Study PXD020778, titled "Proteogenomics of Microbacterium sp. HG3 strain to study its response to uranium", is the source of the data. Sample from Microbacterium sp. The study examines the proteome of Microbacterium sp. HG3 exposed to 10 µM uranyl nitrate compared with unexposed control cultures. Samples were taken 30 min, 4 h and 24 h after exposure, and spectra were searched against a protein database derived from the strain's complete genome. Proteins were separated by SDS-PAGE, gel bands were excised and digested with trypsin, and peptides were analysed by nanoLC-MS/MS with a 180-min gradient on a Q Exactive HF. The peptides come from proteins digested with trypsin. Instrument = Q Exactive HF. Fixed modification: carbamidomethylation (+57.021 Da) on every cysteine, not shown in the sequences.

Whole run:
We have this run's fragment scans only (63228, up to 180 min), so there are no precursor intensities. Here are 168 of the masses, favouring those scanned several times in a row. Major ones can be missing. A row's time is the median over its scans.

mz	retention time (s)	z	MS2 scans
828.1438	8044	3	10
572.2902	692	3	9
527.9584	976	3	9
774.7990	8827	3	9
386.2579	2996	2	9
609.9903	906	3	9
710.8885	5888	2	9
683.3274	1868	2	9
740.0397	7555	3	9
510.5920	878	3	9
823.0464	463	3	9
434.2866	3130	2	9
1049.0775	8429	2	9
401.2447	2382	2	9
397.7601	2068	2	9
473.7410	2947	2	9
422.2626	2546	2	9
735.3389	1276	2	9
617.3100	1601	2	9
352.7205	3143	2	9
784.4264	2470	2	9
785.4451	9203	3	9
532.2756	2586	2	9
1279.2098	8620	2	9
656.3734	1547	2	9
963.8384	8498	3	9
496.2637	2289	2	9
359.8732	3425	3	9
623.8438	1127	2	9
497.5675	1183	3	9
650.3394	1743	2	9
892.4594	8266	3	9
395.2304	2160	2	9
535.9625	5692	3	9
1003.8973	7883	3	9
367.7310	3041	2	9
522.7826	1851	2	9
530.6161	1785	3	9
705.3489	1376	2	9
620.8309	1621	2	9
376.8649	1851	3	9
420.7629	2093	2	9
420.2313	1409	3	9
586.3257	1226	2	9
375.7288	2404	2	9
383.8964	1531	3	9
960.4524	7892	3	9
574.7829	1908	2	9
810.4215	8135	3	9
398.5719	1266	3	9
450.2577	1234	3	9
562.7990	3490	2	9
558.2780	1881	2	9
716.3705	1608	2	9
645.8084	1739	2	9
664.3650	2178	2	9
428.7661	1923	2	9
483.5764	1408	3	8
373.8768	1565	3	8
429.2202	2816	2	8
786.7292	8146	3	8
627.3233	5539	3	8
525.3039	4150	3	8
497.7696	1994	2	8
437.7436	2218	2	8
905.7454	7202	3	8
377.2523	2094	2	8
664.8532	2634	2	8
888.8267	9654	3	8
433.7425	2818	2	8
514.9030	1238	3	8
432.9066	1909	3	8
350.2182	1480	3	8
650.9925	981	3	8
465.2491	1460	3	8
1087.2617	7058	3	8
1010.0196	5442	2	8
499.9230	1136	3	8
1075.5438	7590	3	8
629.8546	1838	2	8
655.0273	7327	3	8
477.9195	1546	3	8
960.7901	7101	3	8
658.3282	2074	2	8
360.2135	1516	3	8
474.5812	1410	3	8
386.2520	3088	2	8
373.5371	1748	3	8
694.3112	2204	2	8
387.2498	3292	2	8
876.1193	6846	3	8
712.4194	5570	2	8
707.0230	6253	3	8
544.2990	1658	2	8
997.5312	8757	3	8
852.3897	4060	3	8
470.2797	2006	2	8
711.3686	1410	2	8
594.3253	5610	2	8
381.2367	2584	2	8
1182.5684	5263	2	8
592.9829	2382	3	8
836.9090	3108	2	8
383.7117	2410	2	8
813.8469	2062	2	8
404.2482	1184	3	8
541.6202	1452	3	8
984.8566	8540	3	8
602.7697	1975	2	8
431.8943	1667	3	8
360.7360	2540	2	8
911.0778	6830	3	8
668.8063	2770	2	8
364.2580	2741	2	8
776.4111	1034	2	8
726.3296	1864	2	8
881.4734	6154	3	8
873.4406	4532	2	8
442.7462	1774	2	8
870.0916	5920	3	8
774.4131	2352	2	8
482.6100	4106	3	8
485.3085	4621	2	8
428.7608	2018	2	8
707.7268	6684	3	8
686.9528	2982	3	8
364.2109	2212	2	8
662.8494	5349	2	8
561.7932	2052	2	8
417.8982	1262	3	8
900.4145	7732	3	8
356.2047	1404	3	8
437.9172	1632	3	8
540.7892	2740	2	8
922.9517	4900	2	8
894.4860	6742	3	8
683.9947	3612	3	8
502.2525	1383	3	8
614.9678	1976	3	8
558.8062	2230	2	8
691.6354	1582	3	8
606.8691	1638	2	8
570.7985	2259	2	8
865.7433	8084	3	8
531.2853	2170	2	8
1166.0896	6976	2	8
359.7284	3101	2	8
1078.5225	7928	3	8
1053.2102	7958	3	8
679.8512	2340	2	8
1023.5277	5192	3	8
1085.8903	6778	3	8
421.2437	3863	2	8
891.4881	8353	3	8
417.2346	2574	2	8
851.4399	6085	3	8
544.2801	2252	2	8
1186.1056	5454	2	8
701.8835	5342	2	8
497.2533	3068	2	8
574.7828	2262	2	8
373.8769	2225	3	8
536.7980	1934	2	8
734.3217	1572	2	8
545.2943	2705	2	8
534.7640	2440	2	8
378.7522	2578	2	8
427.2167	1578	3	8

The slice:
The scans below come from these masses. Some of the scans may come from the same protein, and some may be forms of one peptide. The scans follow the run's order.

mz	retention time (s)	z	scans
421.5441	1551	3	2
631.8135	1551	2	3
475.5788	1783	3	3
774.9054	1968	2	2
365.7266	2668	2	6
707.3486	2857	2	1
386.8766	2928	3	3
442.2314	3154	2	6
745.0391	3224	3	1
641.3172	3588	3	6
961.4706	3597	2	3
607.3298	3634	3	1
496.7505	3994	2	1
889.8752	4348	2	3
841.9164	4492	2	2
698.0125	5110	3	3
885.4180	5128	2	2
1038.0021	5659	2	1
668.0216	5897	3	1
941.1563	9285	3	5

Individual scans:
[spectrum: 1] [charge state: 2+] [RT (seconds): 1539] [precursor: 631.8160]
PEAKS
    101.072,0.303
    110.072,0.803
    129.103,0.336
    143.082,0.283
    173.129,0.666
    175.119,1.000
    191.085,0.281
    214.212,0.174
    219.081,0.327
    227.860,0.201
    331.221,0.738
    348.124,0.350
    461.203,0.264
Explained peaks:
- y1, 175.119
- y2, 331.221
- b2, 219.081
- b3, 348.124
- b4, 461.203
- a2, 191.085
ID: SMELLNEDRR
ID confidence: high
Could also be: nothing close

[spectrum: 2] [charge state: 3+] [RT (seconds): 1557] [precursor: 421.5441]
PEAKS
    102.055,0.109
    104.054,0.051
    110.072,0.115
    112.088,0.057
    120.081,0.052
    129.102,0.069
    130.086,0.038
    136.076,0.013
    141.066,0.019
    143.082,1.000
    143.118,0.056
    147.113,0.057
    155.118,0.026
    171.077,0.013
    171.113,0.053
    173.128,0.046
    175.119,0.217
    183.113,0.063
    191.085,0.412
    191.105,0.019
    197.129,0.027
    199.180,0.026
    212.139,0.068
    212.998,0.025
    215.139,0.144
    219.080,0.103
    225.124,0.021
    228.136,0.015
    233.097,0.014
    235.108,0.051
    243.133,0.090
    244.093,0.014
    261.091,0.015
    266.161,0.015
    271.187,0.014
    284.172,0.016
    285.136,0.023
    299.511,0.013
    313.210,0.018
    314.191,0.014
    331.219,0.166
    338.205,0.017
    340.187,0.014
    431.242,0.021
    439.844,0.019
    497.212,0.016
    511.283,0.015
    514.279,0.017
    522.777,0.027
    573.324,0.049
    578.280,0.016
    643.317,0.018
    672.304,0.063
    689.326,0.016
The same neutral mass as scan 1, in a different charge state and at about the same time. Recurring here: scan 1's b2, y1 and y2.
Explained peaks:
- y1, 175.119
- y2, 331.219
- y8²⁺, 522.777
- b2, 219.080
- y2-H2O, 313.210
- y2-NH3, 314.191
- y5-NH3, 672.304
- a2, 191.085
- Imm-E, 102.055
- Imm-M, 104.054
- Imm-R-NH3, 112.088
ID: SMELLNEDRR
ID confidence: high
Could also be: nothing close

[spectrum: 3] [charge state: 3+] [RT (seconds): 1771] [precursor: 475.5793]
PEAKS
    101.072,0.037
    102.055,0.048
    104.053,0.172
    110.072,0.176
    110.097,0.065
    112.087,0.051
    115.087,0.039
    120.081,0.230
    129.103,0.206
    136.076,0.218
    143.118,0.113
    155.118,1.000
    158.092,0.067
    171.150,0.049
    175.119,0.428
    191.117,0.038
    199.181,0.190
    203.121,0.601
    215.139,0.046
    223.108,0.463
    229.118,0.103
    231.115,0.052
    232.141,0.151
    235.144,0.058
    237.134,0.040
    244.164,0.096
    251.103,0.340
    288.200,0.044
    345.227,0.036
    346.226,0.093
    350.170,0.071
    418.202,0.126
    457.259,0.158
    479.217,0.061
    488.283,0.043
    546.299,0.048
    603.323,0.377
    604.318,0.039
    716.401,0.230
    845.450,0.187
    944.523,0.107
Explained peaks:
- y1, 175.119
- y2, 232.141
- y4, 418.202
- y5, 546.299
- y6, 603.323
- y7, 716.401
- y8, 845.450
- y9, 944.523
- b2, 231.115
- y1-NH3, 158.092
- a2, 203.121
- internal SY-CO, 223.108
- internal VE, 229.118
- internal SY, 251.103
- internal SYV, 350.170
- internal SYVE, 479.217
- Imm-E, 102.055
- Imm-M, 104.053
- Imm-R-NH3, 112.087
- Imm-Y, 136.076
ID: VMSYVEIGKGEGR
ID confidence: very high
Could also be: nothing close

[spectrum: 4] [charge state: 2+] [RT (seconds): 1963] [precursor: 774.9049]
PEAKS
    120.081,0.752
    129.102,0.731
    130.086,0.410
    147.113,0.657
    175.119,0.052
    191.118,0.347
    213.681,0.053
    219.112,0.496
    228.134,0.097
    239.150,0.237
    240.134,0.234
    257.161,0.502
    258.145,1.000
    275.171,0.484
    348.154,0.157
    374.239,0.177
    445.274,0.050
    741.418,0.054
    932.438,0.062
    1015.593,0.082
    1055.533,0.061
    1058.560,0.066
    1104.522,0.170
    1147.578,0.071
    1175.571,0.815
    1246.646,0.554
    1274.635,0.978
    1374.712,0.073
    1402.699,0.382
Explained peaks:
- y1, 147.113
- y2, 275.171
- y3, 374.239
- y4, 445.274
- y9, 1015.593
- b2, 219.112
- b3, 348.154
- b8, 932.438
- b10, 1104.522
- b11, 1175.571
- b12, 1274.635
- b13, 1402.699
- y1-H2O, 129.102
- y1-NH3, 130.086
- y2-H2O, 257.161
- y2-NH3, 258.145
- a2, 191.118
- a11, 1147.578
- a12, 1246.646
- internal VQ, 228.134
- Imm-F, 120.081
ID: FAEADERLTAAVQK
ID confidence: very high
Could also be: nothing close
Protein: UPF0182 protein F6W70_05645 (F6W70_05645, A0AAD3ZZE3, Microbacterium maritypicum)

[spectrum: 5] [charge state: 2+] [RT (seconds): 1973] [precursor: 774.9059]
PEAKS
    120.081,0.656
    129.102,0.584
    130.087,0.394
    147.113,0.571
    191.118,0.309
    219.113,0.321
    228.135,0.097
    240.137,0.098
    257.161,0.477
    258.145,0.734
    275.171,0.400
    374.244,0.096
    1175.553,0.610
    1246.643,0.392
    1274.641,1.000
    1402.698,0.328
Same precursor as scan 4 and at about the same time. The peaks in common include scan 4's b2, b12, b13, y1, y2 and y3.
Explained peaks:
- y1, 147.113
- y2, 275.171
- y3, 374.244
- b2, 219.113
- b12, 1274.641
- b13, 1402.698
- y1-H2O, 129.102
- y1-NH3, 130.087
- y2-H2O, 257.161
- y2-NH3, 258.145
- a2, 191.118
- a12, 1246.643
- internal VQ, 228.135
- Imm-F, 120.081
ID: FAEADERLTAAVQK
ID confidence: high
Could also be: nothing close
Protein: UPF0182 protein F6W70_05645 (F6W70_05645, A0AAD3ZZE3, Microbacterium maritypicum)

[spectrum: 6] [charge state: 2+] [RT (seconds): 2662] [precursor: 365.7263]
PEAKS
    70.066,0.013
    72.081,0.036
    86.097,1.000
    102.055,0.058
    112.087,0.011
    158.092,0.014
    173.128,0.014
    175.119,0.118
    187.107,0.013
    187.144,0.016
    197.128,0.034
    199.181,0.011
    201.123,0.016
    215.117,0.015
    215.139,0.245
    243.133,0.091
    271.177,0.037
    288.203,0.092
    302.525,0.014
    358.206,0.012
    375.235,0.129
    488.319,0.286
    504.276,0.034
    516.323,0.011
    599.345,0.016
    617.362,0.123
Explained peaks:
- y5, 516.323
- y6, 617.362
- b2, 215.139
- y6-H2O, 599.345
- b2-H2O, 197.128
- a2, 187.144
- Imm-V, 72.081
- Imm-L/I, 86.097
ID: LTAAVQK
ID confidence: moderate
Could also be: nothing close
Protein: UPF0182 protein F6W70_05645 (F6W70_05645, A0AAD3ZZE3, Microbacterium maritypicum), if the peptide is right

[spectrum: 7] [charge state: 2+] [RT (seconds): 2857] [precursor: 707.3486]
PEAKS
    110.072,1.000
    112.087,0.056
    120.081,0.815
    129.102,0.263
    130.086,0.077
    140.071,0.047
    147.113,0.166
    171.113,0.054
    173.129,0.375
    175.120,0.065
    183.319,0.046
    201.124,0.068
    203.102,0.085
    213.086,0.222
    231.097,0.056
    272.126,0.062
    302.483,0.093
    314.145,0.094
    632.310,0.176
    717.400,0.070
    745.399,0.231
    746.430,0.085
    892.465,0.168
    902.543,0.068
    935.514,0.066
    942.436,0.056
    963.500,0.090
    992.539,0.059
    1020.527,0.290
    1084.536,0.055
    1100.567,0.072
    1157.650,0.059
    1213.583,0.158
Explained peaks: -
ID: no confident match
Seems to contain ions of: RPSGSFIFAGPTGVGKTELAK (3+), giving y1 147.113, b7 745.399, b8 892.465, b9 963.500, b10 1020.527, y12 1157.650

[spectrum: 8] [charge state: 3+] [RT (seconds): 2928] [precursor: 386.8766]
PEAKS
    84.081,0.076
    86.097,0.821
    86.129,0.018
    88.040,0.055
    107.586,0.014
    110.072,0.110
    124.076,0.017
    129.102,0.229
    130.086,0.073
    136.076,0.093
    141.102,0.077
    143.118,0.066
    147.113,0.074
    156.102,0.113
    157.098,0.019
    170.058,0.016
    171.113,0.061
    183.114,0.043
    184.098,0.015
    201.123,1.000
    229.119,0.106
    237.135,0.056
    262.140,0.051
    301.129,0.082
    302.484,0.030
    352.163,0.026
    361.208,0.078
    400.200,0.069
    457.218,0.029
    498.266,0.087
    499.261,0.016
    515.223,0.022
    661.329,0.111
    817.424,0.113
Explained peaks:
- y1, 147.113
- y2, 262.140
- y3, 361.208
- y4, 498.266
- y5, 661.329
- y7, 817.424
- b2, 229.119
- y1-H2O, 129.102
- y1-NH3, 130.086
- a1, 88.040
- a2, 201.123
- internal LG-CO, 143.118
- internal GV, 157.098
- internal LG, 171.113
- internal HV, 237.135
- internal YH, 301.129
- internal HVD, 352.163
- internal VYH, 400.200
- internal GVYH, 457.218
- internal YHVD, 515.223
- Imm-K-NH3, 84.081
- Imm-L/I, 86.097
- Imm-H, 110.072
- Imm-Y, 136.076
ID: DILGVYHVDK
ID confidence: very high
Could also be: nothing close
Protein: UPF0182 protein F6W70_05645 (F6W70_05645, A0AAD3ZZE3, Microbacterium maritypicum)

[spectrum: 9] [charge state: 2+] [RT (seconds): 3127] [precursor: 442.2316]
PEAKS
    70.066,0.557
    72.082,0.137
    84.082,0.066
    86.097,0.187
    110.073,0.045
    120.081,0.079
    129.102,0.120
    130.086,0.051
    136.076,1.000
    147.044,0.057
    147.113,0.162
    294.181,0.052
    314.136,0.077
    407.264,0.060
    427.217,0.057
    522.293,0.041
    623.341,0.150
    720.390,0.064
Explained peaks:
- y1, 147.113
- y2, 294.181
- y3, 407.264
- y4, 522.293
- y5, 623.341
- y6, 720.390
- y1-H2O, 129.102
- y1-NH3, 130.086
- internal PTD, 314.136
- internal PTDL, 427.217
- Imm-P, 70.066
- Imm-K-NH3, 84.082
- Imm-L/I, 86.097
- Imm-F, 120.081
- Imm-Y, 136.076
ID: YPTDLFK
ID confidence: very high
Could also be: nothing close
Protein: UPF0182 protein F6W70_05645 (F6W70_05645, A0AAD3ZZE3, Microbacterium maritypicum)

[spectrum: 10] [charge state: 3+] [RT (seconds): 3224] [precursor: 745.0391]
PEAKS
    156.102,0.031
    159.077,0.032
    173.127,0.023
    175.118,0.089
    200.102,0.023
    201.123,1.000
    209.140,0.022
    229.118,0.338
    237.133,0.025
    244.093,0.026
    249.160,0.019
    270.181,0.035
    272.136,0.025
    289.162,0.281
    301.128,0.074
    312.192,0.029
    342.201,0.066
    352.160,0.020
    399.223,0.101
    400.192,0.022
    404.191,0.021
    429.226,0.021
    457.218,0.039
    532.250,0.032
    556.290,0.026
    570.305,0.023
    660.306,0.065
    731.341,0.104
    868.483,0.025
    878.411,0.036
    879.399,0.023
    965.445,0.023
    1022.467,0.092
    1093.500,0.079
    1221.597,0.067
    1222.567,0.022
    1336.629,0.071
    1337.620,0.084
Against scan 8, the neutral mass is about 1074.49 Da heavier. Shared peaks include that scan's b2. Shifted by that mass: scan 8's y1 to 1221.597 (y11 here), y2 to 1336.629 (y12 here).
Explained peaks:
- y1, 175.118
- y2, 289.162
- y3, 404.191
- y4, 532.250
- y5, 660.306
- y6, 731.341
- y7, 878.411
- y8, 965.445
- y9, 1022.467
- y10, 1093.500
- y11, 1221.597
- y12, 1336.629
- b2, 229.118
- b3, 342.201
- b4, 399.223
- y2-NH3, 272.136
- a2, 201.123
- internal AQ, 200.102
- internal HV-CO, 209.140
- internal HV, 237.133
- internal QD, 244.093
- internal LGV, 270.181
- internal YH, 301.128
- internal HVD, 352.160
- internal GVYH, 457.218
ID: DILGVYHVDKAGSFAQQDNR
ID confidence: very high
Could also be: nothing close
Protein: UPF0182 protein F6W70_05645 (F6W70_05645, A0AAD3ZZE3, Microbacterium maritypicum)

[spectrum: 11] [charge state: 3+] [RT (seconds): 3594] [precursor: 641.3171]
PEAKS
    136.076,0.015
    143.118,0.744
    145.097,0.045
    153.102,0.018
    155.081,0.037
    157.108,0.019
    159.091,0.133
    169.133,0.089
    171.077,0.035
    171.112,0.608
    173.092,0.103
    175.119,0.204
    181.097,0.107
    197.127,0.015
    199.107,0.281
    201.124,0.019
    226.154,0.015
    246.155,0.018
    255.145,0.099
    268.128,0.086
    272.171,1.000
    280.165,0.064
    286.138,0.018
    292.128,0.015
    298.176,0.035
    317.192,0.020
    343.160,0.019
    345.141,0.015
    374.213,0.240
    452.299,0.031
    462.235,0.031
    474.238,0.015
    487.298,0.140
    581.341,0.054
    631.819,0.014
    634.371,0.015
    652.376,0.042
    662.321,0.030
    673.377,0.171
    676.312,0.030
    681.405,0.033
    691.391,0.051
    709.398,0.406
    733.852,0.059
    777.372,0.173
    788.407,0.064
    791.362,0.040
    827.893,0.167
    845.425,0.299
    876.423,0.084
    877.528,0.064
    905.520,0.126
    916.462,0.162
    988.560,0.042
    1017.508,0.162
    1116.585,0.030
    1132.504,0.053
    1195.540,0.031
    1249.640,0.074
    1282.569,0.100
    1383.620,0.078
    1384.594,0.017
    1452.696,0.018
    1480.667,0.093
Explained peaks:
- y1, 175.119
- y2, 272.171
- y5, 662.321
- y6, 791.362
- y7²⁺, 474.238
- y12²⁺, 733.852
- y13²⁺, 777.372
- y14²⁺, 827.893
- y15²⁺, 876.423
- b2, 171.112
- y1-H2O, 157.108
- y2-NH3, 255.145
- y9-NH3, 1132.504
- b2-H2O, 153.102
- a2, 143.118
- internal PT-H2O, 181.097
- internal PT, 199.107
- internal LS, 201.124
- internal PTS-H2O, 268.128
- internal PTS, 286.138
- internal SGF, 292.128
- internal PTSG, 343.160
ID: GIPTSGFLSDRENFEPR
ID confidence: very high
Could also be: nothing close
Protein: UPF0182 protein F6W70_05645 (F6W70_05645, A0AAD3ZZE3, Microbacterium maritypicum)

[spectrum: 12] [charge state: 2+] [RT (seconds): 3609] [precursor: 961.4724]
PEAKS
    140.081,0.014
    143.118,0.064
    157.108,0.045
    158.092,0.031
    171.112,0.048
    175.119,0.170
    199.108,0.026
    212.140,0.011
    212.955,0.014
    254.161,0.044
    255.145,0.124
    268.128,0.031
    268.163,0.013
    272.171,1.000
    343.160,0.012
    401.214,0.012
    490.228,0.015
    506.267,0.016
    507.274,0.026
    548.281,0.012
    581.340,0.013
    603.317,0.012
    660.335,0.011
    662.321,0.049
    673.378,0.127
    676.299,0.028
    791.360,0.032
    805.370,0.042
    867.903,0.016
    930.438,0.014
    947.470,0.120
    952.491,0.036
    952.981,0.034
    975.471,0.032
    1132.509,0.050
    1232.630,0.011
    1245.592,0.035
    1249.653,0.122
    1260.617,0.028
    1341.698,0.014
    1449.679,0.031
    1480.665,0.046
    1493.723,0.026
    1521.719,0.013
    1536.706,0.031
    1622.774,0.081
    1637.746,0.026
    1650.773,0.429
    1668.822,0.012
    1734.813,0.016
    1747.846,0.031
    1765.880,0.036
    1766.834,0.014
The same neutral mass as scan 11, at another charge and at about the same time. The peaks in common include scan 11's b2, y1, y2, y5 and y6.
Explained peaks:
- y1, 175.119
- y2, 272.171
- y3, 401.214
- y4, 548.281
- y5, 662.321
- y6, 791.360
- y7, 947.470
- b2, 171.112
- b3, 268.163
- b7, 660.335
- b10, 975.471
- b12, 1260.617
- b14, 1521.719
- b15, 1650.773
- b16, 1747.846
- y1-H2O, 157.108
- y1-NH3, 158.092
- y2-H2O, 254.161
- y2-NH3, 255.145
- y7-NH3, 930.438
- y9-NH3, 1132.509
- y10-NH3, 1245.592
- y12-NH3, 1449.679
- y13-NH3, 1536.706
- y14-NH3, 1637.746
- y15-NH3, 1734.813
- y15-NH3²⁺, 867.903
- a2, 143.118
- a12, 1232.630
- a15, 1622.774
- internal PT, 199.108
- internal PTSG, 343.160
- internal PTSGF, 490.228
- internal PTSGFL, 603.317
ID: GIPTSGFLSDRENFEPR
ID confidence: very high
Could also be: nothing close
Protein: UPF0182 protein F6W70_05645 (F6W70_05645, A0AAD3ZZE3, Microbacterium maritypicum)

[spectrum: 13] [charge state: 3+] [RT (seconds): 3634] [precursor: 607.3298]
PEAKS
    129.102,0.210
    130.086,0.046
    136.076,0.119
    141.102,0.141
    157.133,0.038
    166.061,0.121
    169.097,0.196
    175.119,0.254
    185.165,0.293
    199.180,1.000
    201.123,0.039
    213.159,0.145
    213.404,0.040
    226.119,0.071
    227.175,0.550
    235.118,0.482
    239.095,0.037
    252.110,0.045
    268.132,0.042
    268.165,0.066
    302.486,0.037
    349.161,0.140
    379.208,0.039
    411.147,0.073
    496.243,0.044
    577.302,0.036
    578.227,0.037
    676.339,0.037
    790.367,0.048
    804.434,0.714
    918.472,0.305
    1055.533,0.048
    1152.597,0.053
Explained peaks:
- y1, 175.119
- y3, 379.208
- y8, 804.434
- y9, 918.472
- y10, 1055.533
- y11, 1152.597
- b2, 227.175
- a2, 199.180
- internal LV-CO, 185.165
- internal LV, 213.159
- internal PH, 235.118
- internal HN, 252.110
- internal PHN, 349.161
ID: IILVNDPHNPTGAVFGR
ID confidence: high
Could also be: nothing close

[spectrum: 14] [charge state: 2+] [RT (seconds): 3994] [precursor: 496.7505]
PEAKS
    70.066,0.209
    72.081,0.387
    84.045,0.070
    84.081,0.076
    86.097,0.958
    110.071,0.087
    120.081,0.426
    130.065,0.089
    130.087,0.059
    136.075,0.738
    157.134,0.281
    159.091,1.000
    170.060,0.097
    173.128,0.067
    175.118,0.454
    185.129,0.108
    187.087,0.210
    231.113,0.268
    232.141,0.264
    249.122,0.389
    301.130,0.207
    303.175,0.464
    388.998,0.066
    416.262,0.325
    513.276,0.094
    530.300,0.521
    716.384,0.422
Explained peaks:
- y1, 175.118
- y2, 232.141
- y3, 303.175
- y4, 416.262
- y5, 530.300
- y6, 716.384
- y5-NH3, 513.276
- a2, 249.122
- internal LA-CO, 157.134
- internal LA, 185.129
- internal WN, 301.130
- Imm-E-H2O, 84.045
- Imm-L/I, 86.097
- Imm-F, 120.081
- Imm-W, 159.091
ID: EFWNLAGR
ID confidence: very high
Could also be: nothing close

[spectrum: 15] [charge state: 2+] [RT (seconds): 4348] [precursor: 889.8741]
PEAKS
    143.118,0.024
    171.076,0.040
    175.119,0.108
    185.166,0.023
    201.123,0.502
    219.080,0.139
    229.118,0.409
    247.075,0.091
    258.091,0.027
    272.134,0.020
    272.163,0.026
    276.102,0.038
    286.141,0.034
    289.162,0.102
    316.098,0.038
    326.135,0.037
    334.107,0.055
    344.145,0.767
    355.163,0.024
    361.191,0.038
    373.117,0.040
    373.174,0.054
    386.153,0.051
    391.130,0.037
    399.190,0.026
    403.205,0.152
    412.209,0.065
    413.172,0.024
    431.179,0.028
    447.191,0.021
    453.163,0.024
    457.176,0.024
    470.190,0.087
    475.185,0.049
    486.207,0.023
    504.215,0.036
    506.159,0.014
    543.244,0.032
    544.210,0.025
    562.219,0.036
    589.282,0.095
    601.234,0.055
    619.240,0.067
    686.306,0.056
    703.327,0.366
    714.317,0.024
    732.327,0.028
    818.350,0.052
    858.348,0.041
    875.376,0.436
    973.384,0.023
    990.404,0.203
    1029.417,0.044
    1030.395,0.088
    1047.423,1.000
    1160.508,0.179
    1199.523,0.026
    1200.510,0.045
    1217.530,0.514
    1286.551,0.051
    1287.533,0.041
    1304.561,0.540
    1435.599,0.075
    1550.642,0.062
Explained peaks:
- y1, 175.119
- y2, 289.162
- y3, 403.205
- y4, 589.282
- y5, 703.327
- y6, 818.350
- y7, 875.376
- y8, 990.404
- y9, 1047.423
- y10, 1160.508
- y11, 1217.530
- y12, 1304.561
- y13, 1435.599
- y14, 1550.642
- b2, 229.118
- b3, 344.145
- b4, 475.185
- b5, 562.219
- b6, 619.240
- b7, 732.327
- y2-NH3, 272.134
- y5-NH3, 686.306
- y7-NH3, 858.348
- y8-NH3, 973.384
- y9-H2O, 1029.417
- y9-NH3, 1030.395
- y11-H2O, 1199.523
- y11-NH3, 1200.510
- y12-H2O, 1286.551
- y12-NH3, 1287.533
- b3-H2O, 326.135
- b4-H2O, 457.176
- b5-H2O, 544.210
- b6-H2O, 601.234
- b7-H2O, 714.317
- a2, 201.123
- a4, 447.191
- internal MS, 219.080
- internal DM, 247.075
- internal MSG-H2O, 258.091
- internal MSG, 276.102
- internal LGD, 286.141
- internal DMS-H2O, 316.098
- internal DMS, 334.107
- internal DMSG, 391.130
ID: DLDMSGLGDGDNWNNR
ID confidence: very high
Could also be: nothing close
Protein: UPF0182 protein F6W70_05645 (F6W70_05645, A0AAD3ZZE3, Microbacterium maritypicum)

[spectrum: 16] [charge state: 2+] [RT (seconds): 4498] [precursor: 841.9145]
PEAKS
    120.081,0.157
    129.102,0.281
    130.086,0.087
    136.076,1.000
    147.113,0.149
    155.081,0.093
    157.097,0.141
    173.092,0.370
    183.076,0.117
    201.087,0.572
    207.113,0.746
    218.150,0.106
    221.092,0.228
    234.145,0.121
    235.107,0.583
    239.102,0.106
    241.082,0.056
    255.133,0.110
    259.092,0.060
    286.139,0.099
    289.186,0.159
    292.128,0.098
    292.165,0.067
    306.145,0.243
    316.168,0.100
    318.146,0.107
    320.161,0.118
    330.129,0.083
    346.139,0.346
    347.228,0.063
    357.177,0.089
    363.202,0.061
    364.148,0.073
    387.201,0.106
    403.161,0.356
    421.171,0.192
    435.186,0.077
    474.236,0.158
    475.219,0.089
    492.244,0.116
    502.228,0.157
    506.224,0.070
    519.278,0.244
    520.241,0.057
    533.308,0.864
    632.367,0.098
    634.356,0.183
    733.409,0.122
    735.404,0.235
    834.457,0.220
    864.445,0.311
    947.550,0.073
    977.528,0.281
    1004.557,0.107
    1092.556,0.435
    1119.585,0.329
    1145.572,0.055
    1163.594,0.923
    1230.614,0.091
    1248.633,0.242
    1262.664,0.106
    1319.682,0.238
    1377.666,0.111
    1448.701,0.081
Explained peaks:
- y1, 147.113
- y2, 218.150
- y3, 289.186
- y5, 533.308
- y6, 634.356
- y7, 735.404
- y8, 864.445
- y9, 977.528
- y10, 1092.556
- y11, 1163.594
- y12, 1262.664
- y13, 1319.682
- b2, 201.087
- b3, 364.148
- b4, 421.171
- b5, 520.241
- y1-H2O, 129.102
- y1-NH3, 130.086
- y11-H2O, 1145.572
- b2-H2O, 183.076
- b3-H2O, 346.139
- b4-H2O, 403.161
- b5-H2O, 502.228
- a2, 173.092
- a5, 492.244
- internal GV, 157.097
- internal AY-CO, 207.113
- internal YG, 221.092
- internal AY, 235.107
- internal VAD, 286.139
- internal AYG, 292.128
- internal PFA, 316.168
- internal YGV, 320.161
- internal PFAA, 387.201
- Imm-F, 120.081
- Imm-Y, 136.076
ID: EAYGVADLETTPFAAK
ID confidence: very high
Could also be: nothing close
Protein: UPF0182 protein F6W70_05645 (F6W70_05645, A0AAD3ZZE3, Microbacterium maritypicum)

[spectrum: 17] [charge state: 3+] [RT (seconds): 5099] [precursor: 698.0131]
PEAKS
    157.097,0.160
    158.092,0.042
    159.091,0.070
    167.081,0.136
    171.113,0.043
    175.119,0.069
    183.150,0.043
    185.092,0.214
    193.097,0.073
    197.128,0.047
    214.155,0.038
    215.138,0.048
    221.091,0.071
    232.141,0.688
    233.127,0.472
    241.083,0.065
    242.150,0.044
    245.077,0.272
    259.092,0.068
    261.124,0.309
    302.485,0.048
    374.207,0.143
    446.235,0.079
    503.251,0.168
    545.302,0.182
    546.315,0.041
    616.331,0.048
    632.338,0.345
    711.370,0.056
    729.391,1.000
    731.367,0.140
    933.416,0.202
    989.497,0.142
Explained peaks:
- y1, 175.119
- y2, 232.141
- y4, 446.235
- y5, 545.302
- y6, 632.338
- y7, 729.391
- b2, 171.113
- y1-NH3, 158.092
- internal PS-CO, 157.097
- internal PS-H2O, 167.081
- internal PS, 185.092
- internal PY-CO, 233.127
- internal PY, 261.124
- internal PYL, 374.207
- internal PYLE, 503.251
- internal PYLEL, 616.331
- internal PYLELD, 731.367
ID: VAPYLELDSDPYPSVVDGR
ID confidence: high
Could also be: nothing close
Protein: UPF0182 protein F6W70_05645 (F6W70_05645, A0AAD3ZZE3, Microbacterium maritypicum)

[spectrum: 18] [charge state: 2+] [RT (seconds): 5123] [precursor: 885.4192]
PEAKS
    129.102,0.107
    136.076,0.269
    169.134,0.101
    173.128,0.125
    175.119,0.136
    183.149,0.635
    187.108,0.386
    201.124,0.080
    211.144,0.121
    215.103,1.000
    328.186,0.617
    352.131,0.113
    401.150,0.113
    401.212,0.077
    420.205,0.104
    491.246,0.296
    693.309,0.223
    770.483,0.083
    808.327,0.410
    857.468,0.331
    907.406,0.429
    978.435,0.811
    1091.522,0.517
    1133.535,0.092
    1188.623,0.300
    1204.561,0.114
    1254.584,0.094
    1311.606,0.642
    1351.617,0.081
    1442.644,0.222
Explained peaks:
- y4, 420.205
- y5, 491.246
- y7, 693.309
- y8, 808.327
- y9, 907.406
- y10, 978.435
- y11, 1091.522
- y12, 1254.584
- y13, 1311.606
- y14, 1442.644
- b2, 215.103
- b3, 328.186
- y1-H2O, 129.102
- a2, 187.108
- internal MGY, 352.131
- Imm-Y, 136.076
ID: DVLMGYLAVDSDAGSEK
ID confidence: very high
Could also be: nothing close
Protein: UPF0182 protein F6W70_05645 (F6W70_05645, A0AAD3ZZE3, Microbacterium maritypicum)

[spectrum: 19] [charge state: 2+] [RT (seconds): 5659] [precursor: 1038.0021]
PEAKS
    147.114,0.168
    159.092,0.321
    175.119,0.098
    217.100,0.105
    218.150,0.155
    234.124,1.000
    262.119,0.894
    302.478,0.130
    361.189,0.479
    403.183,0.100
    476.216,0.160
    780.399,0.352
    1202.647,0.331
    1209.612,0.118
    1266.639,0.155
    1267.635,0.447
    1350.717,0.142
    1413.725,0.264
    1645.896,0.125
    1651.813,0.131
Explained peaks:
- y1, 147.114
- y2, 218.150
- y7, 780.399
- y11, 1209.612
- y12, 1266.639
- y13, 1413.725
- b2, 262.119
- b3, 361.189
- b4, 476.216
- y12-CH4SO, 1202.647
- a2, 234.124
- Imm-W, 159.092
ID: NFVDWFGSTQISNM(+15.99)TIAK
ID confidence: very high
Could also be: nothing close

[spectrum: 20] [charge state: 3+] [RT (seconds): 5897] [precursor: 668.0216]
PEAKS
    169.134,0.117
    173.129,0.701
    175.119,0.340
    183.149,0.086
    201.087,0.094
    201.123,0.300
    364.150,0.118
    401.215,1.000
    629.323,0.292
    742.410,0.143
Explained peaks:
- y1, 175.119
- y3, 401.215
- y5, 629.323
- y6, 742.410
- b2, 201.123
- a2, 173.129
- internal AE, 201.087
- internal AEY, 364.150
ID: SLAEYLPVGSATAIIDPER
ID confidence: high
Could also be: nothing close

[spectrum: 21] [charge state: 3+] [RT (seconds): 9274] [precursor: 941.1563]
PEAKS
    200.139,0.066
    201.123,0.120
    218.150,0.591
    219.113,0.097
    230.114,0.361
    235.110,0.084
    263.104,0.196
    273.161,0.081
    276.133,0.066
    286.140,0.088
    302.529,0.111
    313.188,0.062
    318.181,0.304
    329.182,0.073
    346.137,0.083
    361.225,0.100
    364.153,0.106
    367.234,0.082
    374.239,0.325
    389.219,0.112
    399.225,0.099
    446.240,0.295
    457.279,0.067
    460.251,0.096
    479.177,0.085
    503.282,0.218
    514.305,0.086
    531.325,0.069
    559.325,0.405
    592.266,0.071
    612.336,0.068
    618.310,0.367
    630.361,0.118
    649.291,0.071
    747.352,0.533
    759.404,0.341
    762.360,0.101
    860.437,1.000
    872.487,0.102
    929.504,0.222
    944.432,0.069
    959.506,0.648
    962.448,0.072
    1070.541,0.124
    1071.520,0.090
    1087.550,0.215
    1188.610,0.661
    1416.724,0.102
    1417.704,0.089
Explained peaks:
- y2, 218.150
- y4, 374.239
- y5, 503.282
- y6, 618.310
- y7, 747.352
- y8, 860.437
- y9, 959.506
- y11, 1188.610
- y13, 1416.724
- b3, 318.181
- b4, 389.219
- b5, 446.240
- b6, 559.325
- b7, 630.361
- b8, 759.404
- b9, 872.487
- b10, 929.504
- y2-H2O, 200.139
- y2-NH3, 201.123
- y10-NH3, 1070.541
- a4, 361.225
- internal FA, 219.113
- internal TQ, 230.114
- internal DF-CO, 235.110
- internal DF, 263.104
- internal FAG, 276.133
- internal GID, 286.140
- internal AGIA, 313.188
- internal TQV, 329.182
- internal DFT-H2O, 346.137
- internal DFT, 364.153
- internal LGID, 399.225
- internal DFTD, 479.177
ID: AVFAGIAELGIDFTDITQVLEDEGVAK
ID confidence: very high
Could also be: nothing close

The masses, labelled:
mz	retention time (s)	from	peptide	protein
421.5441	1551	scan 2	SMELLNEDRR	-
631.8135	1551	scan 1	SMELLNEDRR	-
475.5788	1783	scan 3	VMSYVEIGKGEGR	-
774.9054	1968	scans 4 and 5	FAEADERLTAAVQK	UPF0182 protein F6W70_05645 (A0AAD3ZZE3)
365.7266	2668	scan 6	LTAAVQK (uncertain)	UPF0182 protein F6W70_05645 (A0AAD3ZZE3), if the peptide is right
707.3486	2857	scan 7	unlabelled	-
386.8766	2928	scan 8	DILGVYHVDK	UPF0182 protein F6W70_05645 (A0AAD3ZZE3)
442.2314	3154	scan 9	YPTDLFK	UPF0182 protein F6W70_05645 (A0AAD3ZZE3)
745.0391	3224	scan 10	DILGVYHVDKAGSFAQQDNR	UPF0182 protein F6W70_05645 (A0AAD3ZZE3)
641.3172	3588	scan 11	GIPTSGFLSDRENFEPR	UPF0182 protein F6W70_05645 (A0AAD3ZZE3)
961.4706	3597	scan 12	GIPTSGFLSDRENFEPR	UPF0182 protein F6W70_05645 (A0AAD3ZZE3)
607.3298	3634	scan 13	IILVNDPHNPTGAVFGR	-
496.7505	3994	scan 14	EFWNLAGR	-
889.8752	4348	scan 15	DLDMSGLGDGDNWNNR	UPF0182 protein F6W70_05645 (A0AAD3ZZE3)
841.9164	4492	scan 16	EAYGVADLETTPFAAK	UPF0182 protein F6W70_05645 (A0AAD3ZZE3)
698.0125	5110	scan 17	VAPYLELDSDPYPSVVDGR	UPF0182 protein F6W70_05645 (A0AAD3ZZE3)
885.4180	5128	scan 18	DVLMGYLAVDSDAGSEK	UPF0182 protein F6W70_05645 (A0AAD3ZZE3)
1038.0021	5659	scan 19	NFVDWFGSTQISNM(+15.99)TIAK	-
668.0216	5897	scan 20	SLAEYLPVGSATAIIDPER	-
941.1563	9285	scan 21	AVFAGIAELGIDFTDITQVLEDEGVAK	-

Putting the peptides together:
- Scans 4, 5, 8, 9, 10, 11, 12, 15, 16, 17 and 18: 9 peptides of UPF0182 protein F6W70_05645 (F6W70_05645, A0AAD3ZZE3, Microbacterium maritypicum). These scans cover residues 330-345, 411-426, 456-472, 563-581, 679-685, 689-708, 757-773 and 947-960 of its 970 residues. Scan 6 may belong here too.